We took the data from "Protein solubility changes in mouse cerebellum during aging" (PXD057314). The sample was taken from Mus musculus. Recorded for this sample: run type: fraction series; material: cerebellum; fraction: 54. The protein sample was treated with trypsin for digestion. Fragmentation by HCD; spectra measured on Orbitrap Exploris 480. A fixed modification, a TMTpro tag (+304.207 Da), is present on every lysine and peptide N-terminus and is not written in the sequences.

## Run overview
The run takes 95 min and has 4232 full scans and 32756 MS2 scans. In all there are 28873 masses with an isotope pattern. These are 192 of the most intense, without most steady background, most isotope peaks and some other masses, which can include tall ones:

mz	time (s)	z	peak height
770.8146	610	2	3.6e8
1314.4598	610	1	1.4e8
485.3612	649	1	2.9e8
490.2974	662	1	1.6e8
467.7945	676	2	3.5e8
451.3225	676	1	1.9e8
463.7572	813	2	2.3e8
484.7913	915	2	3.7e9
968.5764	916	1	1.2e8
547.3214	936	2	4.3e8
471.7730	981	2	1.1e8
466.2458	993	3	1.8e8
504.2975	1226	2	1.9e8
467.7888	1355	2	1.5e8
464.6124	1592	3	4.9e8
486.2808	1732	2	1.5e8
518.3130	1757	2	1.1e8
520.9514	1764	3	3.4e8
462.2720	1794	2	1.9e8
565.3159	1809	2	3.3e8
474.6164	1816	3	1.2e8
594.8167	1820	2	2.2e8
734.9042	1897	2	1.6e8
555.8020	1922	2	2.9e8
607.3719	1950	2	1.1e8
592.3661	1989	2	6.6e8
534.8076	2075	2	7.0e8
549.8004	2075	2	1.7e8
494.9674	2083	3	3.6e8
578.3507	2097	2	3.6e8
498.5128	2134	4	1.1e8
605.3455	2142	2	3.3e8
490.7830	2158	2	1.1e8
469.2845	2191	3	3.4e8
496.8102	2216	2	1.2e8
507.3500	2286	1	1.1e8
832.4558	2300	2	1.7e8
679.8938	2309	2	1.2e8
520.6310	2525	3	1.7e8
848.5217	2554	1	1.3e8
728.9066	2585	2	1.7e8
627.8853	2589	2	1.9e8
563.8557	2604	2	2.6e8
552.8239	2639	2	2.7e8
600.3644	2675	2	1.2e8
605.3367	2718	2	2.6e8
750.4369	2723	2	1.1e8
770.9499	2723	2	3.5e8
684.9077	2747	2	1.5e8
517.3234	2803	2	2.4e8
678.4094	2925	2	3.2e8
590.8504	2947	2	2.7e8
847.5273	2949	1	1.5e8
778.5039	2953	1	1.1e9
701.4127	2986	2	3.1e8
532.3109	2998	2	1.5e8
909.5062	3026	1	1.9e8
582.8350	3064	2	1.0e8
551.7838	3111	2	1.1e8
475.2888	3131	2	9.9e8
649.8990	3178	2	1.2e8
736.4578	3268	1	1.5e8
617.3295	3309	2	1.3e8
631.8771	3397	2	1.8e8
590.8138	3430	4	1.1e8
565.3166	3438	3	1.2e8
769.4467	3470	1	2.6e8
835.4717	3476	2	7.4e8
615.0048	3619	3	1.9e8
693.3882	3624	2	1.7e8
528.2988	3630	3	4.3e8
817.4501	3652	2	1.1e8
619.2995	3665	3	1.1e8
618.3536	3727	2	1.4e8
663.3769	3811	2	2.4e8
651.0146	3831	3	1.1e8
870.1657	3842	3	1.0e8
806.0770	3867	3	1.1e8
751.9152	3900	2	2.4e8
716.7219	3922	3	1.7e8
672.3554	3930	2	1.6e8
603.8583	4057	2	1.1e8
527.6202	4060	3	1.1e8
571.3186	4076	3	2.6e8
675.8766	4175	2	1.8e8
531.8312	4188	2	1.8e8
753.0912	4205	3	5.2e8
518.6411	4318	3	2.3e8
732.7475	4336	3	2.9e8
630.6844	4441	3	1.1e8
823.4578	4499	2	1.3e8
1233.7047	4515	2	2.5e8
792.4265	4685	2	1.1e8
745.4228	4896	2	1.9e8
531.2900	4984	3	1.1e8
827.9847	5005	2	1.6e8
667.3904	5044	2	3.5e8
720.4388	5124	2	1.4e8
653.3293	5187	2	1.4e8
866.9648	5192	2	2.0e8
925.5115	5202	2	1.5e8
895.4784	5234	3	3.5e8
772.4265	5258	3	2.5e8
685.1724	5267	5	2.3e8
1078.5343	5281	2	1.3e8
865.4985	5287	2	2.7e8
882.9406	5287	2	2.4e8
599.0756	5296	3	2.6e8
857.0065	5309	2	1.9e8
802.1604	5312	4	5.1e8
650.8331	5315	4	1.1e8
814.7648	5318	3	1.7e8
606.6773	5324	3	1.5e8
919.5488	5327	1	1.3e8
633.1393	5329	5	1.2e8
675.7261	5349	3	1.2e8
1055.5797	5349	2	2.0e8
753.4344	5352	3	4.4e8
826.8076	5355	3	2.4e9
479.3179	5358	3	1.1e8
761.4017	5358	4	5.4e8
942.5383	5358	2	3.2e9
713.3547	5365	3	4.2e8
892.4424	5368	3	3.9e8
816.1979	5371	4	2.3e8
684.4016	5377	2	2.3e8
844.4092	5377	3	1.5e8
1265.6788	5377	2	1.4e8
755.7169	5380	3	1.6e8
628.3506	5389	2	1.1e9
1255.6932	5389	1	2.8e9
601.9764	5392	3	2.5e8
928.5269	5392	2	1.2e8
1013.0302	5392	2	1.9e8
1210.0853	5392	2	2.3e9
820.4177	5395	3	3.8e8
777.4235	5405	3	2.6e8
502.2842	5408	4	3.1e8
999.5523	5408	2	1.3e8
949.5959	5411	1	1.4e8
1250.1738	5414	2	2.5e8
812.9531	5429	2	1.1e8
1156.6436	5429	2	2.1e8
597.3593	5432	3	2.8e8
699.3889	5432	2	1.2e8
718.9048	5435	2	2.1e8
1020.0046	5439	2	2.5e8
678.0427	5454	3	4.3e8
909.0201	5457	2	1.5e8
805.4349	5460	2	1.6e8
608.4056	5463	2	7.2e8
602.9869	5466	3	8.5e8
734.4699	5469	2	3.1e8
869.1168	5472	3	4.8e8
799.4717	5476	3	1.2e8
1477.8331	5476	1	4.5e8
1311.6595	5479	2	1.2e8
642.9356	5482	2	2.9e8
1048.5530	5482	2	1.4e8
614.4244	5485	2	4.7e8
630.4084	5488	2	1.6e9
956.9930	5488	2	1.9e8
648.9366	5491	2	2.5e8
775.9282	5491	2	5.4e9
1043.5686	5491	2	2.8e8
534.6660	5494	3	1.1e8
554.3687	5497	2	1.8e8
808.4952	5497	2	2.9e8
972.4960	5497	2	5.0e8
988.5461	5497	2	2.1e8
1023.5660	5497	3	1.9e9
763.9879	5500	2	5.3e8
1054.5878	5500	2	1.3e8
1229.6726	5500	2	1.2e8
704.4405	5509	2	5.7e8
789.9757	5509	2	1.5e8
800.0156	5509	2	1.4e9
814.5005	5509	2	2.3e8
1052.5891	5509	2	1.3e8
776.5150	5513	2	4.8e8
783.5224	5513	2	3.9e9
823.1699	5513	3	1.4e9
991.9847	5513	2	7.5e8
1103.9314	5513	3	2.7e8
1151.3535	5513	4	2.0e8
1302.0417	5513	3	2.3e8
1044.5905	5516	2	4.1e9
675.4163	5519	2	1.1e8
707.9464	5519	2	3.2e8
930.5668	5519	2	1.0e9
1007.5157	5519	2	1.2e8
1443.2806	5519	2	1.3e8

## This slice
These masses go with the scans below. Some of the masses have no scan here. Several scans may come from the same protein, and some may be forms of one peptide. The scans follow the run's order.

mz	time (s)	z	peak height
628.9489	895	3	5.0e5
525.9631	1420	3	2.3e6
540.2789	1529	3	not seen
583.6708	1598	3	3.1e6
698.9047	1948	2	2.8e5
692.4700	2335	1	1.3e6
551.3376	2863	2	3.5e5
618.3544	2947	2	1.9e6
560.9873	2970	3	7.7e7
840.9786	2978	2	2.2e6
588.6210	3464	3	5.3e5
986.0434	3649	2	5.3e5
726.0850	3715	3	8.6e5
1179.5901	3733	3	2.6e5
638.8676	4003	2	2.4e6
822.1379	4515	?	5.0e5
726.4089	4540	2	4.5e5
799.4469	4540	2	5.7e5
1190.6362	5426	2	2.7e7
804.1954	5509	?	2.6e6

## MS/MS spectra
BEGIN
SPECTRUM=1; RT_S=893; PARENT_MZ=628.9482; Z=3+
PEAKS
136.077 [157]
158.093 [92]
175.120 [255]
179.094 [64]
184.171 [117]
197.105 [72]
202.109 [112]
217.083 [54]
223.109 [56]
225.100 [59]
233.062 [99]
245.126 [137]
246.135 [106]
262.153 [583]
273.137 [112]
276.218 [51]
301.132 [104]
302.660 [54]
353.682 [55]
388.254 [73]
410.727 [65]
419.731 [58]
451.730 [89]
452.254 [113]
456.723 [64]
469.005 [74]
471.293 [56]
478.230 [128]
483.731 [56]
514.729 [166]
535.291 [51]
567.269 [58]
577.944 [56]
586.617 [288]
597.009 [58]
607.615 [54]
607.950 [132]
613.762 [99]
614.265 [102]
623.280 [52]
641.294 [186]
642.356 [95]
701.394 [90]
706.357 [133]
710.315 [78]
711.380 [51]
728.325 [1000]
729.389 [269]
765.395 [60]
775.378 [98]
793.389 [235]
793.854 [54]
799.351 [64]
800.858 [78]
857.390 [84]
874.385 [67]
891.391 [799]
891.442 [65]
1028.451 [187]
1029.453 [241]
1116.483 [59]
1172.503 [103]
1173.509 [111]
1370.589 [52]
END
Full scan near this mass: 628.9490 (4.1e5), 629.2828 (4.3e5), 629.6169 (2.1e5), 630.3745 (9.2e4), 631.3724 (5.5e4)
What it could be: {"M[Oxidation]M[Oxidation]NGSHYSYSESR": "99%"}
Peak identities: y6 728.33, y7 891.39, y2 262.15, y1 175.12, y8 isotope 1029.45, b5-CH4SO 793.39, y8 1028.45, y5 641.29, y8++ 514.73, immonium Y 136.08, y2-NH3 245.13, b4-CH4SO 706.36, y4 478.23, b1 452.25, internal HY-CO 273.14, y10 isotope 1173.51, internal HY 301.13, y10 1172.50, b8-NH3++ 614.27, y1-NH3 158.09, b5 857.39, y6-H2O 710.32, internal SH-CO 197.11, internal SH 225.10, internal SE 217.08, precursor-CH4SO+++ 607.62, b2-CH4SO 535.29

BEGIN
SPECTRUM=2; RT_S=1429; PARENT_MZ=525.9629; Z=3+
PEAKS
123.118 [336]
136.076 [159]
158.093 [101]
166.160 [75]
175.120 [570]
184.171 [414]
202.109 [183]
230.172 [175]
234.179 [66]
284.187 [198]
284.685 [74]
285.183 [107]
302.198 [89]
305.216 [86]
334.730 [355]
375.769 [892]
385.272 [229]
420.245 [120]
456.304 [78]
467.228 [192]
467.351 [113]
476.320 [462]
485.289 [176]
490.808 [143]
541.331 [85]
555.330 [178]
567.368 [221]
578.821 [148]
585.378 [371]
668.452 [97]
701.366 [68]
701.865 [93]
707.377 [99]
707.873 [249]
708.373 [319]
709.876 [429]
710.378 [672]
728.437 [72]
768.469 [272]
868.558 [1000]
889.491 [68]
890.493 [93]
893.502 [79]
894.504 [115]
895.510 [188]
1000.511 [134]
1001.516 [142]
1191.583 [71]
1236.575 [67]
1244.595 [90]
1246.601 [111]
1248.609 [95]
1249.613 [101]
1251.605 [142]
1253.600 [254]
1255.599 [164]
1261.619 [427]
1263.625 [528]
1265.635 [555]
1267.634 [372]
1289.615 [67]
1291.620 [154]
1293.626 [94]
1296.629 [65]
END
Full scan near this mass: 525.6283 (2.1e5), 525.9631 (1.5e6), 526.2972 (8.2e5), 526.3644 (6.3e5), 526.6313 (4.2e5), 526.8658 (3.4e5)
What it could be: {"DKQEYER": "90%"}
Peak identities: y1 175.12, y3 467.23, b4++ 555.33, immonium Y 136.08, y6++ 578.82, b3++ 490.81, b1 420.25, y1-NH3 158.09, cleaved tag 305.22

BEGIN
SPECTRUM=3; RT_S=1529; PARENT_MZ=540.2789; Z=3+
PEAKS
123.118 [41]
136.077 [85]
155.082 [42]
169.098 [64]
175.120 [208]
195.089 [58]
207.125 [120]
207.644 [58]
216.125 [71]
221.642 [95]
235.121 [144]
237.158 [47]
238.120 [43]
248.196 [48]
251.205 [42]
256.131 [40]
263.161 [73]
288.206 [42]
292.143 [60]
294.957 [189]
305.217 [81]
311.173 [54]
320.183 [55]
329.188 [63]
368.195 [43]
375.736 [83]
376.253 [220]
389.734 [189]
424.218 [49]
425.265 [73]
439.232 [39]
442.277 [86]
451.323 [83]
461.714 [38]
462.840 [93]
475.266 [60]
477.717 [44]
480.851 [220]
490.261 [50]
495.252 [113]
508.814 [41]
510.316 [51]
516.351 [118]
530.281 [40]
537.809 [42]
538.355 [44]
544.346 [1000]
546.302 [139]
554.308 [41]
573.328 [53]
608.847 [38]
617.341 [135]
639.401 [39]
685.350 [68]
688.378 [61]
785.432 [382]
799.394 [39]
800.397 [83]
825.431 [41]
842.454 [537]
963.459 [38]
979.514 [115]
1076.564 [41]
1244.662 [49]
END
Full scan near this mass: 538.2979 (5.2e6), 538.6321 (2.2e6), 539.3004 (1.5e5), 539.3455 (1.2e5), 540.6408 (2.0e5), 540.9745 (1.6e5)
What it could be: {"HTNYNMEHIR": "90%"}
Peak identities: y1 175.12, b1++ 221.64, b1 442.28, immonium Y 136.08, cleaved tag 305.22, y3 425.27, b2-H2O++ 263.16, y5 685.35, b3++ 329.19, b3-H2O++ 320.18, y2 288.21, y4 554.31, y6 799.39

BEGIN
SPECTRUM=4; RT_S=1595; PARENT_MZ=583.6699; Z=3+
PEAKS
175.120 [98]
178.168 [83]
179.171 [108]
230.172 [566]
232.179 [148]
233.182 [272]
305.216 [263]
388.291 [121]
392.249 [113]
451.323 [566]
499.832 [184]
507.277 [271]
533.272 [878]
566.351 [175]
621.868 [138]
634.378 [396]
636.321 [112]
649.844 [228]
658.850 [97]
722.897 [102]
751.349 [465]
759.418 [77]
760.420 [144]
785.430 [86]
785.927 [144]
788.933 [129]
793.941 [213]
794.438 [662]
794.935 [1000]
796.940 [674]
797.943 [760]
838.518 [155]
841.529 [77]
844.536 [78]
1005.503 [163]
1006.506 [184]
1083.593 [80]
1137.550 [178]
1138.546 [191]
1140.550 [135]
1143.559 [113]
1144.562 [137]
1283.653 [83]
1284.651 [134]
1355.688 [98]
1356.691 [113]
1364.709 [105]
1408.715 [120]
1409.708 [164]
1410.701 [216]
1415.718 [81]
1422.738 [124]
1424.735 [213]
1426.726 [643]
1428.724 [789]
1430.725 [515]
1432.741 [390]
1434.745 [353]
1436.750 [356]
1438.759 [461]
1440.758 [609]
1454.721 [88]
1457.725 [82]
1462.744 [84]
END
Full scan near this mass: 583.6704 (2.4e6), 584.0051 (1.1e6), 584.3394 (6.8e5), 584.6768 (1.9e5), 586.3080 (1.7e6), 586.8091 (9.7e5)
What it could be: {"SDEDKDK": "90%"}
Peak identities: y1 451.32, b4 751.35, b2 507.28, cleaved tag 305.22, b6++ 649.84, y3++ 499.83, y2 566.35, y5++ 621.87, b1 392.25, b3 636.32

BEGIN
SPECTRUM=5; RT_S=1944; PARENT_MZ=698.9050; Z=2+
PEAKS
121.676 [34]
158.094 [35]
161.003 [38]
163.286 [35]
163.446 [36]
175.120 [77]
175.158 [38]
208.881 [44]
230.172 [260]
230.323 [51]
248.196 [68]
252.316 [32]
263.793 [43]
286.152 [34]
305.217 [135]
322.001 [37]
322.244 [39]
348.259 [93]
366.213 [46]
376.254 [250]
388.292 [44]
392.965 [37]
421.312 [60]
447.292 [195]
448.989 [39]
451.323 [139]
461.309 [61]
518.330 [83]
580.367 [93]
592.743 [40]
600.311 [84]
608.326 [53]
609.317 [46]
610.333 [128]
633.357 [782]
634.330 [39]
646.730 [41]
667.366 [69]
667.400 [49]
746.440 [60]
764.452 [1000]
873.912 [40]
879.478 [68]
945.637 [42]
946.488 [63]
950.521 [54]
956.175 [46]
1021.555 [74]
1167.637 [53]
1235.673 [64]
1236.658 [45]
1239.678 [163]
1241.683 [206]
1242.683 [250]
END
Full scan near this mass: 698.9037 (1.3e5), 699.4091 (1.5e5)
What it could be: {"AAADPSEK": "99%"}
Peak identities: y4 764.45, b4 633.36, b1 376.25, b2 447.29, y1 451.32, cleaved tag 305.22, a1 348.26, y2 580.37, b3 518.33, y7 1021.56, y5 879.48, b7 946.49, y4-H2O 746.44, y6 950.52, y3 667.40

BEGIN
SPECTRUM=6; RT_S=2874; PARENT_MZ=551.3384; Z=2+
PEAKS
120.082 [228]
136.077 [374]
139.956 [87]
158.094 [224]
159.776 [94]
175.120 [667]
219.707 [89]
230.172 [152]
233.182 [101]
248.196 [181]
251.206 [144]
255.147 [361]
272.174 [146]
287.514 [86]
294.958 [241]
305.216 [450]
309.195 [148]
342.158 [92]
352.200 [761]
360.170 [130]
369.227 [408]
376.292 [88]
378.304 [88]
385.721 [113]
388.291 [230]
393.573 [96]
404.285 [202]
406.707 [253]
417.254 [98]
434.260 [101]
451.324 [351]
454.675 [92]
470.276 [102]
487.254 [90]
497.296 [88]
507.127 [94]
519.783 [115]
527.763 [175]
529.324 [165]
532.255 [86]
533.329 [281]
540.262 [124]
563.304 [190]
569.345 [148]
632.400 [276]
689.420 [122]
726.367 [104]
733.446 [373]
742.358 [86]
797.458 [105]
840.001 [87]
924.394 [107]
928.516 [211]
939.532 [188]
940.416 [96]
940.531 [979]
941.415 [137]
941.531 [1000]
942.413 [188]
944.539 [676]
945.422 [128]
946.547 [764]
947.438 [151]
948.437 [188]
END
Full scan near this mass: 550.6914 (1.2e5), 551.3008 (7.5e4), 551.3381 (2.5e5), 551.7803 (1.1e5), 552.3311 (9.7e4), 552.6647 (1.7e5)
What it could be: {"VEVTPPR": "99%"}
Peak identities: y3-NH3 352.20, y1 175.12, cleaved tag 305.22, y3 369.23, b4 733.45, y2-NH3 255.15, b2 533.33, b3 632.40, y1-NH3 158.09, b1 404.29, y5 569.35, y2 272.17, y4 470.28, a1 376.29

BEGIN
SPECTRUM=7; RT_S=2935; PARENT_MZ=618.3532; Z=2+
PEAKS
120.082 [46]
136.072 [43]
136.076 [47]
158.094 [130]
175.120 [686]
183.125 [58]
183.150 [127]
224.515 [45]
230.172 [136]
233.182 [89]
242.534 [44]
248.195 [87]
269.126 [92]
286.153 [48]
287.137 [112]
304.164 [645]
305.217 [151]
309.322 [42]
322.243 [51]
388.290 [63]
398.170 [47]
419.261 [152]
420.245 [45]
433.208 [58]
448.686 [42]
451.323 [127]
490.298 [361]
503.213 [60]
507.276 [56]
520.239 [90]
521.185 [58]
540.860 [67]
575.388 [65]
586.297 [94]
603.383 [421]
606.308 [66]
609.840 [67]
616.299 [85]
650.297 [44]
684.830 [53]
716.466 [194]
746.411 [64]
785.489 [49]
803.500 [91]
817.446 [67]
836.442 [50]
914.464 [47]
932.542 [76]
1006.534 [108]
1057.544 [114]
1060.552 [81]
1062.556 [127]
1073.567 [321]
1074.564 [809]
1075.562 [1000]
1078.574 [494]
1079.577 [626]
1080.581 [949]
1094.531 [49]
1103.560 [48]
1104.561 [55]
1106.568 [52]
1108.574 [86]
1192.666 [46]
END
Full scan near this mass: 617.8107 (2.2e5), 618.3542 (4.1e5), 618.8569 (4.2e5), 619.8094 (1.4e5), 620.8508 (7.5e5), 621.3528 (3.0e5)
What it could be: {"NALLSEER": "99%"}
Peak identities: y1 175.12, y2 304.16, b3 603.38, b2 490.30, b4 716.47, b1 419.26, cleaved tag 305.22, y1-NH3 158.09, y2-NH3 287.14, b5 803.50, y4 520.24, y5-NH3 616.30, b6 932.54, y7 817.45, precursor-NH3++ 609.84, a3 575.39, y6 746.41, y4-NH3 503.21, y3 433.21, b5-H2O 785.49, y2-H2O 286.15

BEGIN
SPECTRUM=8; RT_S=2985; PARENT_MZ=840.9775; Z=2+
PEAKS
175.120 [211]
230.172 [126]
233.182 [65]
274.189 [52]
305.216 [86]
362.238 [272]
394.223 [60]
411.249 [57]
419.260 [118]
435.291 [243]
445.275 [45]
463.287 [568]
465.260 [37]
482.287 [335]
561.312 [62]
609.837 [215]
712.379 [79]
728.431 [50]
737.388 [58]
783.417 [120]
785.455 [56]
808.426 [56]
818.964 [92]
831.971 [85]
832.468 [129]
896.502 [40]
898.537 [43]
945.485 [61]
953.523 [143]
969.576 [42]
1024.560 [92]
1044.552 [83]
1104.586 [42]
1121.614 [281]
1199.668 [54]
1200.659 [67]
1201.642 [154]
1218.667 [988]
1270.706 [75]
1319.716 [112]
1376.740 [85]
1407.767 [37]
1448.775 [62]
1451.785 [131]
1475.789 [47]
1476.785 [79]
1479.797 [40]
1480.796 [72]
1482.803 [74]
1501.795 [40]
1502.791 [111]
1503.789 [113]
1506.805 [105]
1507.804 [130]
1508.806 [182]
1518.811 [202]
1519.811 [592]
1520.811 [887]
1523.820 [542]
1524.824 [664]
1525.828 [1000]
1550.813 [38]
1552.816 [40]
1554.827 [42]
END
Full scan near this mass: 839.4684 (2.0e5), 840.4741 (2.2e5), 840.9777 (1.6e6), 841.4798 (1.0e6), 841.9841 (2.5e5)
What it could be: {"GTPPAGLATEAHVR": "99%"}
Peak identities: y12 1218.67, b2 463.29, y4 482.29, y11 1121.61, b1 362.24, a2 435.29, y12++ 609.84, y1 175.12, y12-NH3 1201.64, y9 953.52, precursor-NH3++ 832.47, y7 783.42, y13 1319.72, y10 1024.56, cleaved tag 305.22, precursor-H2O++ 831.97, y6 712.38, b11 1270.71, y12-H2O 1200.66, y11++ 561.31, y3-NH3 394.22, y3 411.25, b6 785.46, b10 1199.67, y2 274.19, b5 728.43, b2-H2O 445.28, b7 898.54, y11-NH3 1104.59, b8 969.58, y8 896.50, b12 1407.77, y4-NH3 465.26

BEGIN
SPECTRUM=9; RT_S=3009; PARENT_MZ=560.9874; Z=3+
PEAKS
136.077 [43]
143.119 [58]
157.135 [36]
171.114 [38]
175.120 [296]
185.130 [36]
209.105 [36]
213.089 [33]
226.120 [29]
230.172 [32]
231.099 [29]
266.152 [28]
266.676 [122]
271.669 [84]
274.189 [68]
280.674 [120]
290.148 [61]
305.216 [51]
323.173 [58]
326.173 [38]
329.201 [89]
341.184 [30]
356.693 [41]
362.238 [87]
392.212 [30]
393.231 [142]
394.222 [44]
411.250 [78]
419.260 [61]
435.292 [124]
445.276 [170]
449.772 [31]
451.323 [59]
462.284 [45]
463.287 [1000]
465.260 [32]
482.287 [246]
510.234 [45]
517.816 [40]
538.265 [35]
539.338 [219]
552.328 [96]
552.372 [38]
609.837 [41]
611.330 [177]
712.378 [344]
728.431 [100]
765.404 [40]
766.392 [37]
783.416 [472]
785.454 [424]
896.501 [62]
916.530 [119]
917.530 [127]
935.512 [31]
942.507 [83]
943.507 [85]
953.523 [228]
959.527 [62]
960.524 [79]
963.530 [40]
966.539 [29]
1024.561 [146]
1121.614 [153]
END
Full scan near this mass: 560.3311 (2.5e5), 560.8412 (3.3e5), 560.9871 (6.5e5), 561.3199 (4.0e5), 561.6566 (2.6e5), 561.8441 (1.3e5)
The same neutral mass as scan 8, in a different charge state and at about the same time. The peaks in common include that scan's y4, y6, y7, y8, y9, y10, y11 and y12++.
What it could be: {"GTPPAGLATEAHVR": "99%"}
Peak identities: b2 463.29, y7 783.42, b6 785.45, y6 712.38, y1 175.12, y4 482.29, y9 953.52, y5 611.33, b2-H2O 445.28, y11 1121.61, y10 1024.56, a2 435.29, b5 728.43, b1 362.24, y3 411.25, y2 274.19, y8 896.50, internal GL-CO 143.12, internal PPAG 323.17, cleaved tag 305.22, y3-NH3 394.22, y6++ 356.69, y12++ 609.84, y7-H2O 765.40, internal GL 171.11, y7-NH3 766.39, internal AH 209.11, internal LA 185.13, internal LA-CO 157.14, internal TE-H2O 213.09, y4-NH3 465.26, y9-H2O 935.51, y7++ 392.21, internal PAG 226.12, internal TE 231.10, internal PPA 266.15

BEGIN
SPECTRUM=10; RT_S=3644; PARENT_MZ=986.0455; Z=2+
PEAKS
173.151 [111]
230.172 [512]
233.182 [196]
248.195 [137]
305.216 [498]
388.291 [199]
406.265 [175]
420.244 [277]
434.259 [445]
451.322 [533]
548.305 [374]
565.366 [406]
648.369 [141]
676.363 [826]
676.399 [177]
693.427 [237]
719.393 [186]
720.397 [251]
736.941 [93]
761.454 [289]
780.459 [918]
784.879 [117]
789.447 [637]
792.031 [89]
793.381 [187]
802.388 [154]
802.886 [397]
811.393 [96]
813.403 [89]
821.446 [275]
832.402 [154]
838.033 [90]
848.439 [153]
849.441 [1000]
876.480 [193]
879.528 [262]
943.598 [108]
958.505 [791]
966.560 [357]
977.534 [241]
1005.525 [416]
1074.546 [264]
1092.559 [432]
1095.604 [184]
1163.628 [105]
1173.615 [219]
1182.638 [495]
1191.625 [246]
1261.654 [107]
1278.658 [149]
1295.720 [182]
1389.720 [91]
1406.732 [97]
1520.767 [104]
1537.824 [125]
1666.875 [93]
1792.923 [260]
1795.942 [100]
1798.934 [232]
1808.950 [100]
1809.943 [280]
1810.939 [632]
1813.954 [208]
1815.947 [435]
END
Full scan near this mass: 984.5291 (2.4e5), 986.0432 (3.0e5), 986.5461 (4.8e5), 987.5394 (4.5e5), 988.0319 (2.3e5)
What it could be: {"ENQLSESVSQNK": "99%"}
Peak identities: y4 780.46, b3 676.36, b4 789.45, y1 451.32, cleaved tag 305.22, y8 1182.64, b1 434.26, b7 1092.56, b6 1005.53, y2 565.37, b2 548.31, y6 966.56, a4 761.45, b7-H2O 1074.55, y5 879.53, b8 1191.63, precursor-NH3++ 977.53, y3 693.43, b8-H2O 1173.62, b5 876.48, y7 1095.60, y9 1295.72, y3-NH3 676.40, a1 406.27, b9 1278.66, y9++ 648.37, y11 1537.82, a8 1163.63, b11 1520.77

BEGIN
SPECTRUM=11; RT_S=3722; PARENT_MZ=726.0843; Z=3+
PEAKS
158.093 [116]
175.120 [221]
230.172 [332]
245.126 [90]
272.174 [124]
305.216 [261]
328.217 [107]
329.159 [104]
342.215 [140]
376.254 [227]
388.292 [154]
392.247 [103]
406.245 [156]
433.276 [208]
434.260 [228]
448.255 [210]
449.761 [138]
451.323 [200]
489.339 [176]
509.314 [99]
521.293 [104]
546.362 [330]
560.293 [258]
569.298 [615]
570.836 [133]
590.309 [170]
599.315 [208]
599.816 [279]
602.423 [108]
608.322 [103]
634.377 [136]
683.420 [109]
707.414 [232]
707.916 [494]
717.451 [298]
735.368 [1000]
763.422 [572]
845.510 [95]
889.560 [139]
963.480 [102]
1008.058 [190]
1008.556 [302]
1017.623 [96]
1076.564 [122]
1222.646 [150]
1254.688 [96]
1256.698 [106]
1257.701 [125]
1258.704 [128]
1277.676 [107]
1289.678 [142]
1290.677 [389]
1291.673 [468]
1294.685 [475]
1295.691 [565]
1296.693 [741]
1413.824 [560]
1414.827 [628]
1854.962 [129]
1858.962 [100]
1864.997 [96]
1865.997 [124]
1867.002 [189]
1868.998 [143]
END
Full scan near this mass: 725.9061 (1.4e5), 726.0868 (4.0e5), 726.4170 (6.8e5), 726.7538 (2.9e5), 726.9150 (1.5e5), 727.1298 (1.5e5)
What it could be: {"ESLEPGLEQGQKPR": "99%"}
Peak identities: y10 isotope 1414.83, b4 763.42, y10 1413.82, cleaved tag 305.22, y10++ 707.41, b1 434.26, y1 175.12, y5 889.56, b3 634.38, y2 272.17, y1-NH3 158.09, b2 521.29, y6++ 509.31, y6 1017.62
Probable second peptide in the scan: AIIDGTESVSR/2 at m/z 726.41, with y4 448.26, b2 489.34, b3 602.42, b4 717.45, y7 735.37, y9 963.48, y10 1076.56

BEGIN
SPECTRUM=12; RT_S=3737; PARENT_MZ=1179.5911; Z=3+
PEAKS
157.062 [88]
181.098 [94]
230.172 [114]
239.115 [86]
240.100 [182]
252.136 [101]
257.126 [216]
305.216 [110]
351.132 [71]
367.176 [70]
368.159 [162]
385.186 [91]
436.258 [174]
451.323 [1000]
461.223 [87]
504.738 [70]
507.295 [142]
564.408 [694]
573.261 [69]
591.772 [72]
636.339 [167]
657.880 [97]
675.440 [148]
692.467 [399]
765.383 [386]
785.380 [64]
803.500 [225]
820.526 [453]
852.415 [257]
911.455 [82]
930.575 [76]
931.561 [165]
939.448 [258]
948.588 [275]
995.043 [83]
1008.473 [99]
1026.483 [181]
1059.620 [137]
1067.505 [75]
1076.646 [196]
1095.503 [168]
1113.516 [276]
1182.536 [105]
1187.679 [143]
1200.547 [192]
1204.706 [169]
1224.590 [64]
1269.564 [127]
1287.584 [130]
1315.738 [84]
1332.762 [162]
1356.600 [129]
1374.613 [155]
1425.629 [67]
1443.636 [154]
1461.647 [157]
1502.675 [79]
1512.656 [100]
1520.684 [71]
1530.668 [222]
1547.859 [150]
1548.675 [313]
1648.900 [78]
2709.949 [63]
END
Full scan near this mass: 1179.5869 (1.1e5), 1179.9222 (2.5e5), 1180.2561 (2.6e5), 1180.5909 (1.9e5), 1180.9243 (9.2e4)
What it could be: {"MAEESSSSSSSSSPTAATSQQQQQQQLK": "99%"}
Peak identities: y1 451.32, y2 564.41, y4 820.53, y3 692.47, b4 765.38, b13 1548.68, b8 1113.52, y5 948.59, b6 939.45, b5 852.42, y4-NH3 803.50, b13-H2O 1530.67, internal QQ 257.13, y6 1076.65, b9 1200.55, b7 1026.48, b1 436.26, y7 1204.71, b8-H2O 1095.50, b3 636.34, y5-NH3 931.56, y8 1332.76, b12 1461.65, b11 1374.61, b12-H2O 1443.64, y10 1547.86, y3-NH3 675.44, y7-NH3 1187.68, b2 507.30, y6-NH3 1059.62, b10 1287.58, b11-H2O 1356.60, b10-H2O 1269.56, cleaved tag 305.22, b9-H2O 1182.54, b7-H2O 1008.47, internal QQQ 385.19, y8-NH3 1315.74, y15++ 995.04, a6 911.46, y11 1648.90, a13 1520.68

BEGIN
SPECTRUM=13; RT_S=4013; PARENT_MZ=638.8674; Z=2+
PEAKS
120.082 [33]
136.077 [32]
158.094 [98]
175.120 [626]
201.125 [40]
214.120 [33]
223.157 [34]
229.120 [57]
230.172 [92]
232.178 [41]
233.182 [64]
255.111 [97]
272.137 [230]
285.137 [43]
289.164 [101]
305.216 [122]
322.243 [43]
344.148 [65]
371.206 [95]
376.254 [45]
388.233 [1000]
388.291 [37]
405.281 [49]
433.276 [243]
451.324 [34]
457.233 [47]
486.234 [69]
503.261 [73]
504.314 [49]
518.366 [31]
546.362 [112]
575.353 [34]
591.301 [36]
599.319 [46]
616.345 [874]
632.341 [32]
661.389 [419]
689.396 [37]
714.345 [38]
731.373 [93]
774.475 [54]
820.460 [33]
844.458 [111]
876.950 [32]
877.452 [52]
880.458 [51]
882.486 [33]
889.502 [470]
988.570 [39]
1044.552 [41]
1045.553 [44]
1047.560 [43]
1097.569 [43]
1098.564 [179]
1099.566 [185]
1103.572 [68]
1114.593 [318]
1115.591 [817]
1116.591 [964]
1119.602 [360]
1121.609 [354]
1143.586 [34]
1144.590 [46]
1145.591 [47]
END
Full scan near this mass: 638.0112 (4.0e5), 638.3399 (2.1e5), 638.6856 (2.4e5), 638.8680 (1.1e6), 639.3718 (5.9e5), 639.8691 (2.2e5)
What it could be: {"QIDLDVNR": "99%"}
Peak identities: y3 388.23, y5 616.35, y1 175.12, b5 889.50, b3 661.39, b1 433.28, y2-NH3 272.14, cleaved tag 305.22, b2 546.36, y7 844.46, y2 289.16, y1-NH3 158.09, y3-NH3 371.21, y6 731.37, y4 503.26, y4-NH3 486.23, internal DLD 344.15, internal ID 229.12, b4 774.48, a1 405.28, internal IDLD 457.23, y5-NH3 599.32, internal ID-CO 201.13, b6 988.57, y6-NH3 714.35, internal VN 214.12, a2 518.37

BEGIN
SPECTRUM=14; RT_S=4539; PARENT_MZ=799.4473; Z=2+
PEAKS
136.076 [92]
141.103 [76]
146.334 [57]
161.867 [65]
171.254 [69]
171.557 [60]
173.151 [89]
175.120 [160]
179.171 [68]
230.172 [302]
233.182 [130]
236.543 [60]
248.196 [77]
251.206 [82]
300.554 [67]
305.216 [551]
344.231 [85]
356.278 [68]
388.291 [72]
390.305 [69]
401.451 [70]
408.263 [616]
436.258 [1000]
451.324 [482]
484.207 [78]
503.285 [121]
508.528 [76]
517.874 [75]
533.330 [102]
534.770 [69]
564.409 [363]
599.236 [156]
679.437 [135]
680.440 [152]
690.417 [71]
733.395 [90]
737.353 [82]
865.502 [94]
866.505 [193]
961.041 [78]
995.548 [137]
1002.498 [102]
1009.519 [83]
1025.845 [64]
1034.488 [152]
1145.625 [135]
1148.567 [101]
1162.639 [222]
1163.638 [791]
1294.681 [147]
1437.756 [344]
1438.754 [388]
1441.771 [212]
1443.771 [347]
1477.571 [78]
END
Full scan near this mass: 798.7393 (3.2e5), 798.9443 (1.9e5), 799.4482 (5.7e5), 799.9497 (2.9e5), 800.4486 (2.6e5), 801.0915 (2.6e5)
What it could be: {"MPAEGEDLK": "98%"}
Peak identities: b1 436.26, a1 408.26, cleaved tag 305.22, y1 451.32, y2 564.41, y8 1162.64, internal PAEGED 599.24, b7 1034.49, y3 679.44, y5 865.50, b4 733.40, internal PAEGE 484.21

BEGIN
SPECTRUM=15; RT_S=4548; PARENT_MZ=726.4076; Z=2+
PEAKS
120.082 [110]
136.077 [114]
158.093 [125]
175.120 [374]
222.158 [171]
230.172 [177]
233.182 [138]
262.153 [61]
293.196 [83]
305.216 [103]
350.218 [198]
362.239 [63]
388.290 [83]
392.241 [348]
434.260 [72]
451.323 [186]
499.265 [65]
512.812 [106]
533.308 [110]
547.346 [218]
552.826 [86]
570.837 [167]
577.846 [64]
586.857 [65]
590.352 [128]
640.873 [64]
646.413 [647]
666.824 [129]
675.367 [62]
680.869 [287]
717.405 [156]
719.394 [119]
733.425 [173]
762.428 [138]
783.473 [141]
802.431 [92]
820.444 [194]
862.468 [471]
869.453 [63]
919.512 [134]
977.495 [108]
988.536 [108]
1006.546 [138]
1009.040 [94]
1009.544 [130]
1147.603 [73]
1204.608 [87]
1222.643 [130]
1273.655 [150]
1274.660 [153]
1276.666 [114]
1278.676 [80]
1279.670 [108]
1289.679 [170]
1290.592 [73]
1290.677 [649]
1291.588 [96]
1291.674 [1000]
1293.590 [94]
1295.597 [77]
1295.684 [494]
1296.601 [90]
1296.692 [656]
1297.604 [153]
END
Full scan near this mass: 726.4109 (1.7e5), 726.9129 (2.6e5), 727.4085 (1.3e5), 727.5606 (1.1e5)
What it could be: {"GLDETVSIASR": "99%"}
Peak identities: y8 862.47, y1 175.12, b5 820.44, y7 733.43, precursor-H2O++ 717.41, b7 1006.55, b6 919.51, b3 590.35, y1-NH3 158.09, b4 719.39, y5 533.31, y9 977.50, b7-H2O 988.54, cleaved tag 305.22, b5-H2O 802.43, b1 362.24, y2 262.15

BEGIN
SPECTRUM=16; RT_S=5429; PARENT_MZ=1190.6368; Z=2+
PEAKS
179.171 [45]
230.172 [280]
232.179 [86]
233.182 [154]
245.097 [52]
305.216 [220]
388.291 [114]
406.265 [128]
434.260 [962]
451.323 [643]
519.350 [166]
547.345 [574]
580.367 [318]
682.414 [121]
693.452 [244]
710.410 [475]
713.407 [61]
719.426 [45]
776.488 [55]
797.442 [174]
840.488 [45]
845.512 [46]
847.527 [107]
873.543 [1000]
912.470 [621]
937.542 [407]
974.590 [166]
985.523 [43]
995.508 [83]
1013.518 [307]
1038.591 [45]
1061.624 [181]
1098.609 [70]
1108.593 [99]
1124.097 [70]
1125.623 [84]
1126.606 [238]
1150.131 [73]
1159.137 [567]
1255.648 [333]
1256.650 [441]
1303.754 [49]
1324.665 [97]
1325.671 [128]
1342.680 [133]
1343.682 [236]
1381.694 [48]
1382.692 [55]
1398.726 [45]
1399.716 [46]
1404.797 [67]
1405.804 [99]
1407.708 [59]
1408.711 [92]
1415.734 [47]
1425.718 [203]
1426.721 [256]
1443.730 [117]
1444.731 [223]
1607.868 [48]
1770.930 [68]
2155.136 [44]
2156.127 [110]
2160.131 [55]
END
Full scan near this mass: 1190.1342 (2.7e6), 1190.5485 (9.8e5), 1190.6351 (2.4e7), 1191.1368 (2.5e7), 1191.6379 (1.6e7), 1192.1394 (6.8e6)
What it could be: {"EIYSDTLESTPM[Oxidation]LEK": "99%"}
Peak identities: y5-CH4SO 873.54, b1 434.26, y1 451.32, b5 912.47, b2 547.35, b3 710.41, b8 isotope 1256.65, y5 937.54, b8 1255.65, y2 580.37, b6 1013.52, b10-H2O isotope 1426.72, y3 693.45, b7 1126.61, cleaved tag 305.22, b10-H2O 1425.72, y7-CH4SO 1061.62, b4 797.44, y6-CH4SO 974.59, a2 519.35, b9 1342.68, b9-H2O isotope 1325.67, a1 406.27, a3 682.41, b10 1443.73, y10-CH4SO isotope 1405.80, b7-H2O 1108.59, b9-H2O 1324.67, y7 1125.62, b6-H2O 995.51, a7 1098.61, y10-CH4SO 1404.80, y4-CH4SO 776.49, internal PM[Oxidation] 245.10, y9-CH4SO 1303.75, a10 1415.73, y4 840.49, y6 1038.59, a6 985.52

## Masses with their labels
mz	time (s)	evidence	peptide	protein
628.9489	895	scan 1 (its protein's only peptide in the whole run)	M[Oxidation]M[Oxidation]NGSHYSYSESR	Park7 (rests on one peptide)
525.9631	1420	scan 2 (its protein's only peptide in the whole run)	DKQEYER	Cfh (rests on one peptide)
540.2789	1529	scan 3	HTNYNMEHIR	Actn1
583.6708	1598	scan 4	SDEDKDK	Tomm70
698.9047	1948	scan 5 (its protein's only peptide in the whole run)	AAADPSEK	Fkbp15 (rests on one peptide)
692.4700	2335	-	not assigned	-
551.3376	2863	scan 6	VEVTPPR	Spen
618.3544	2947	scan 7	NALLSEER	Jakmip3
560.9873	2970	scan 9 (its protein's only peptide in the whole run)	GTPPAGLATEAHVR	Endod1 (rests on one peptide)
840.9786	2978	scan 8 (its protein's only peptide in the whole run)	GTPPAGLATEAHVR	Endod1 (rests on one peptide)
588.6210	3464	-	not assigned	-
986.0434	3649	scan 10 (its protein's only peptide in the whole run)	ENQLSESVSQNK	Rundc3b (rests on one peptide)
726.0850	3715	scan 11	ESLEPGLEQGQKPR	Flt1
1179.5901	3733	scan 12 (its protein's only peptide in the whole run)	MAEESSSSSSSSSPTAATSQQQQQQQLK	Cul4b (rests on one peptide)
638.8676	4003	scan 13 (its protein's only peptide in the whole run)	QIDLDVNR	Usp6nl (rests on one peptide)
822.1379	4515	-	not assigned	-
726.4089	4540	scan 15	GLDETVSIASR	Spen
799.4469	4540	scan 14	MPAEGEDLK	Flt1
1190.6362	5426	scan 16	EIYSDTLESTPM[Oxidation]LEK	Inpp5a
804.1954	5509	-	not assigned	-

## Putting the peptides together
- Scans 6 and 15: 2 peptides of Msx2-interacting protein (Spen, A2ADB0). These scans cover residues 90-100 and 2321-2327 of its 3643 residues.
- Scans 11 and 14: 2 peptides of Vascular endothelial growth factor receptor 1 (Flt1, P35969). These scans cover residues 567-575 and 944-957 of its 1333 residues.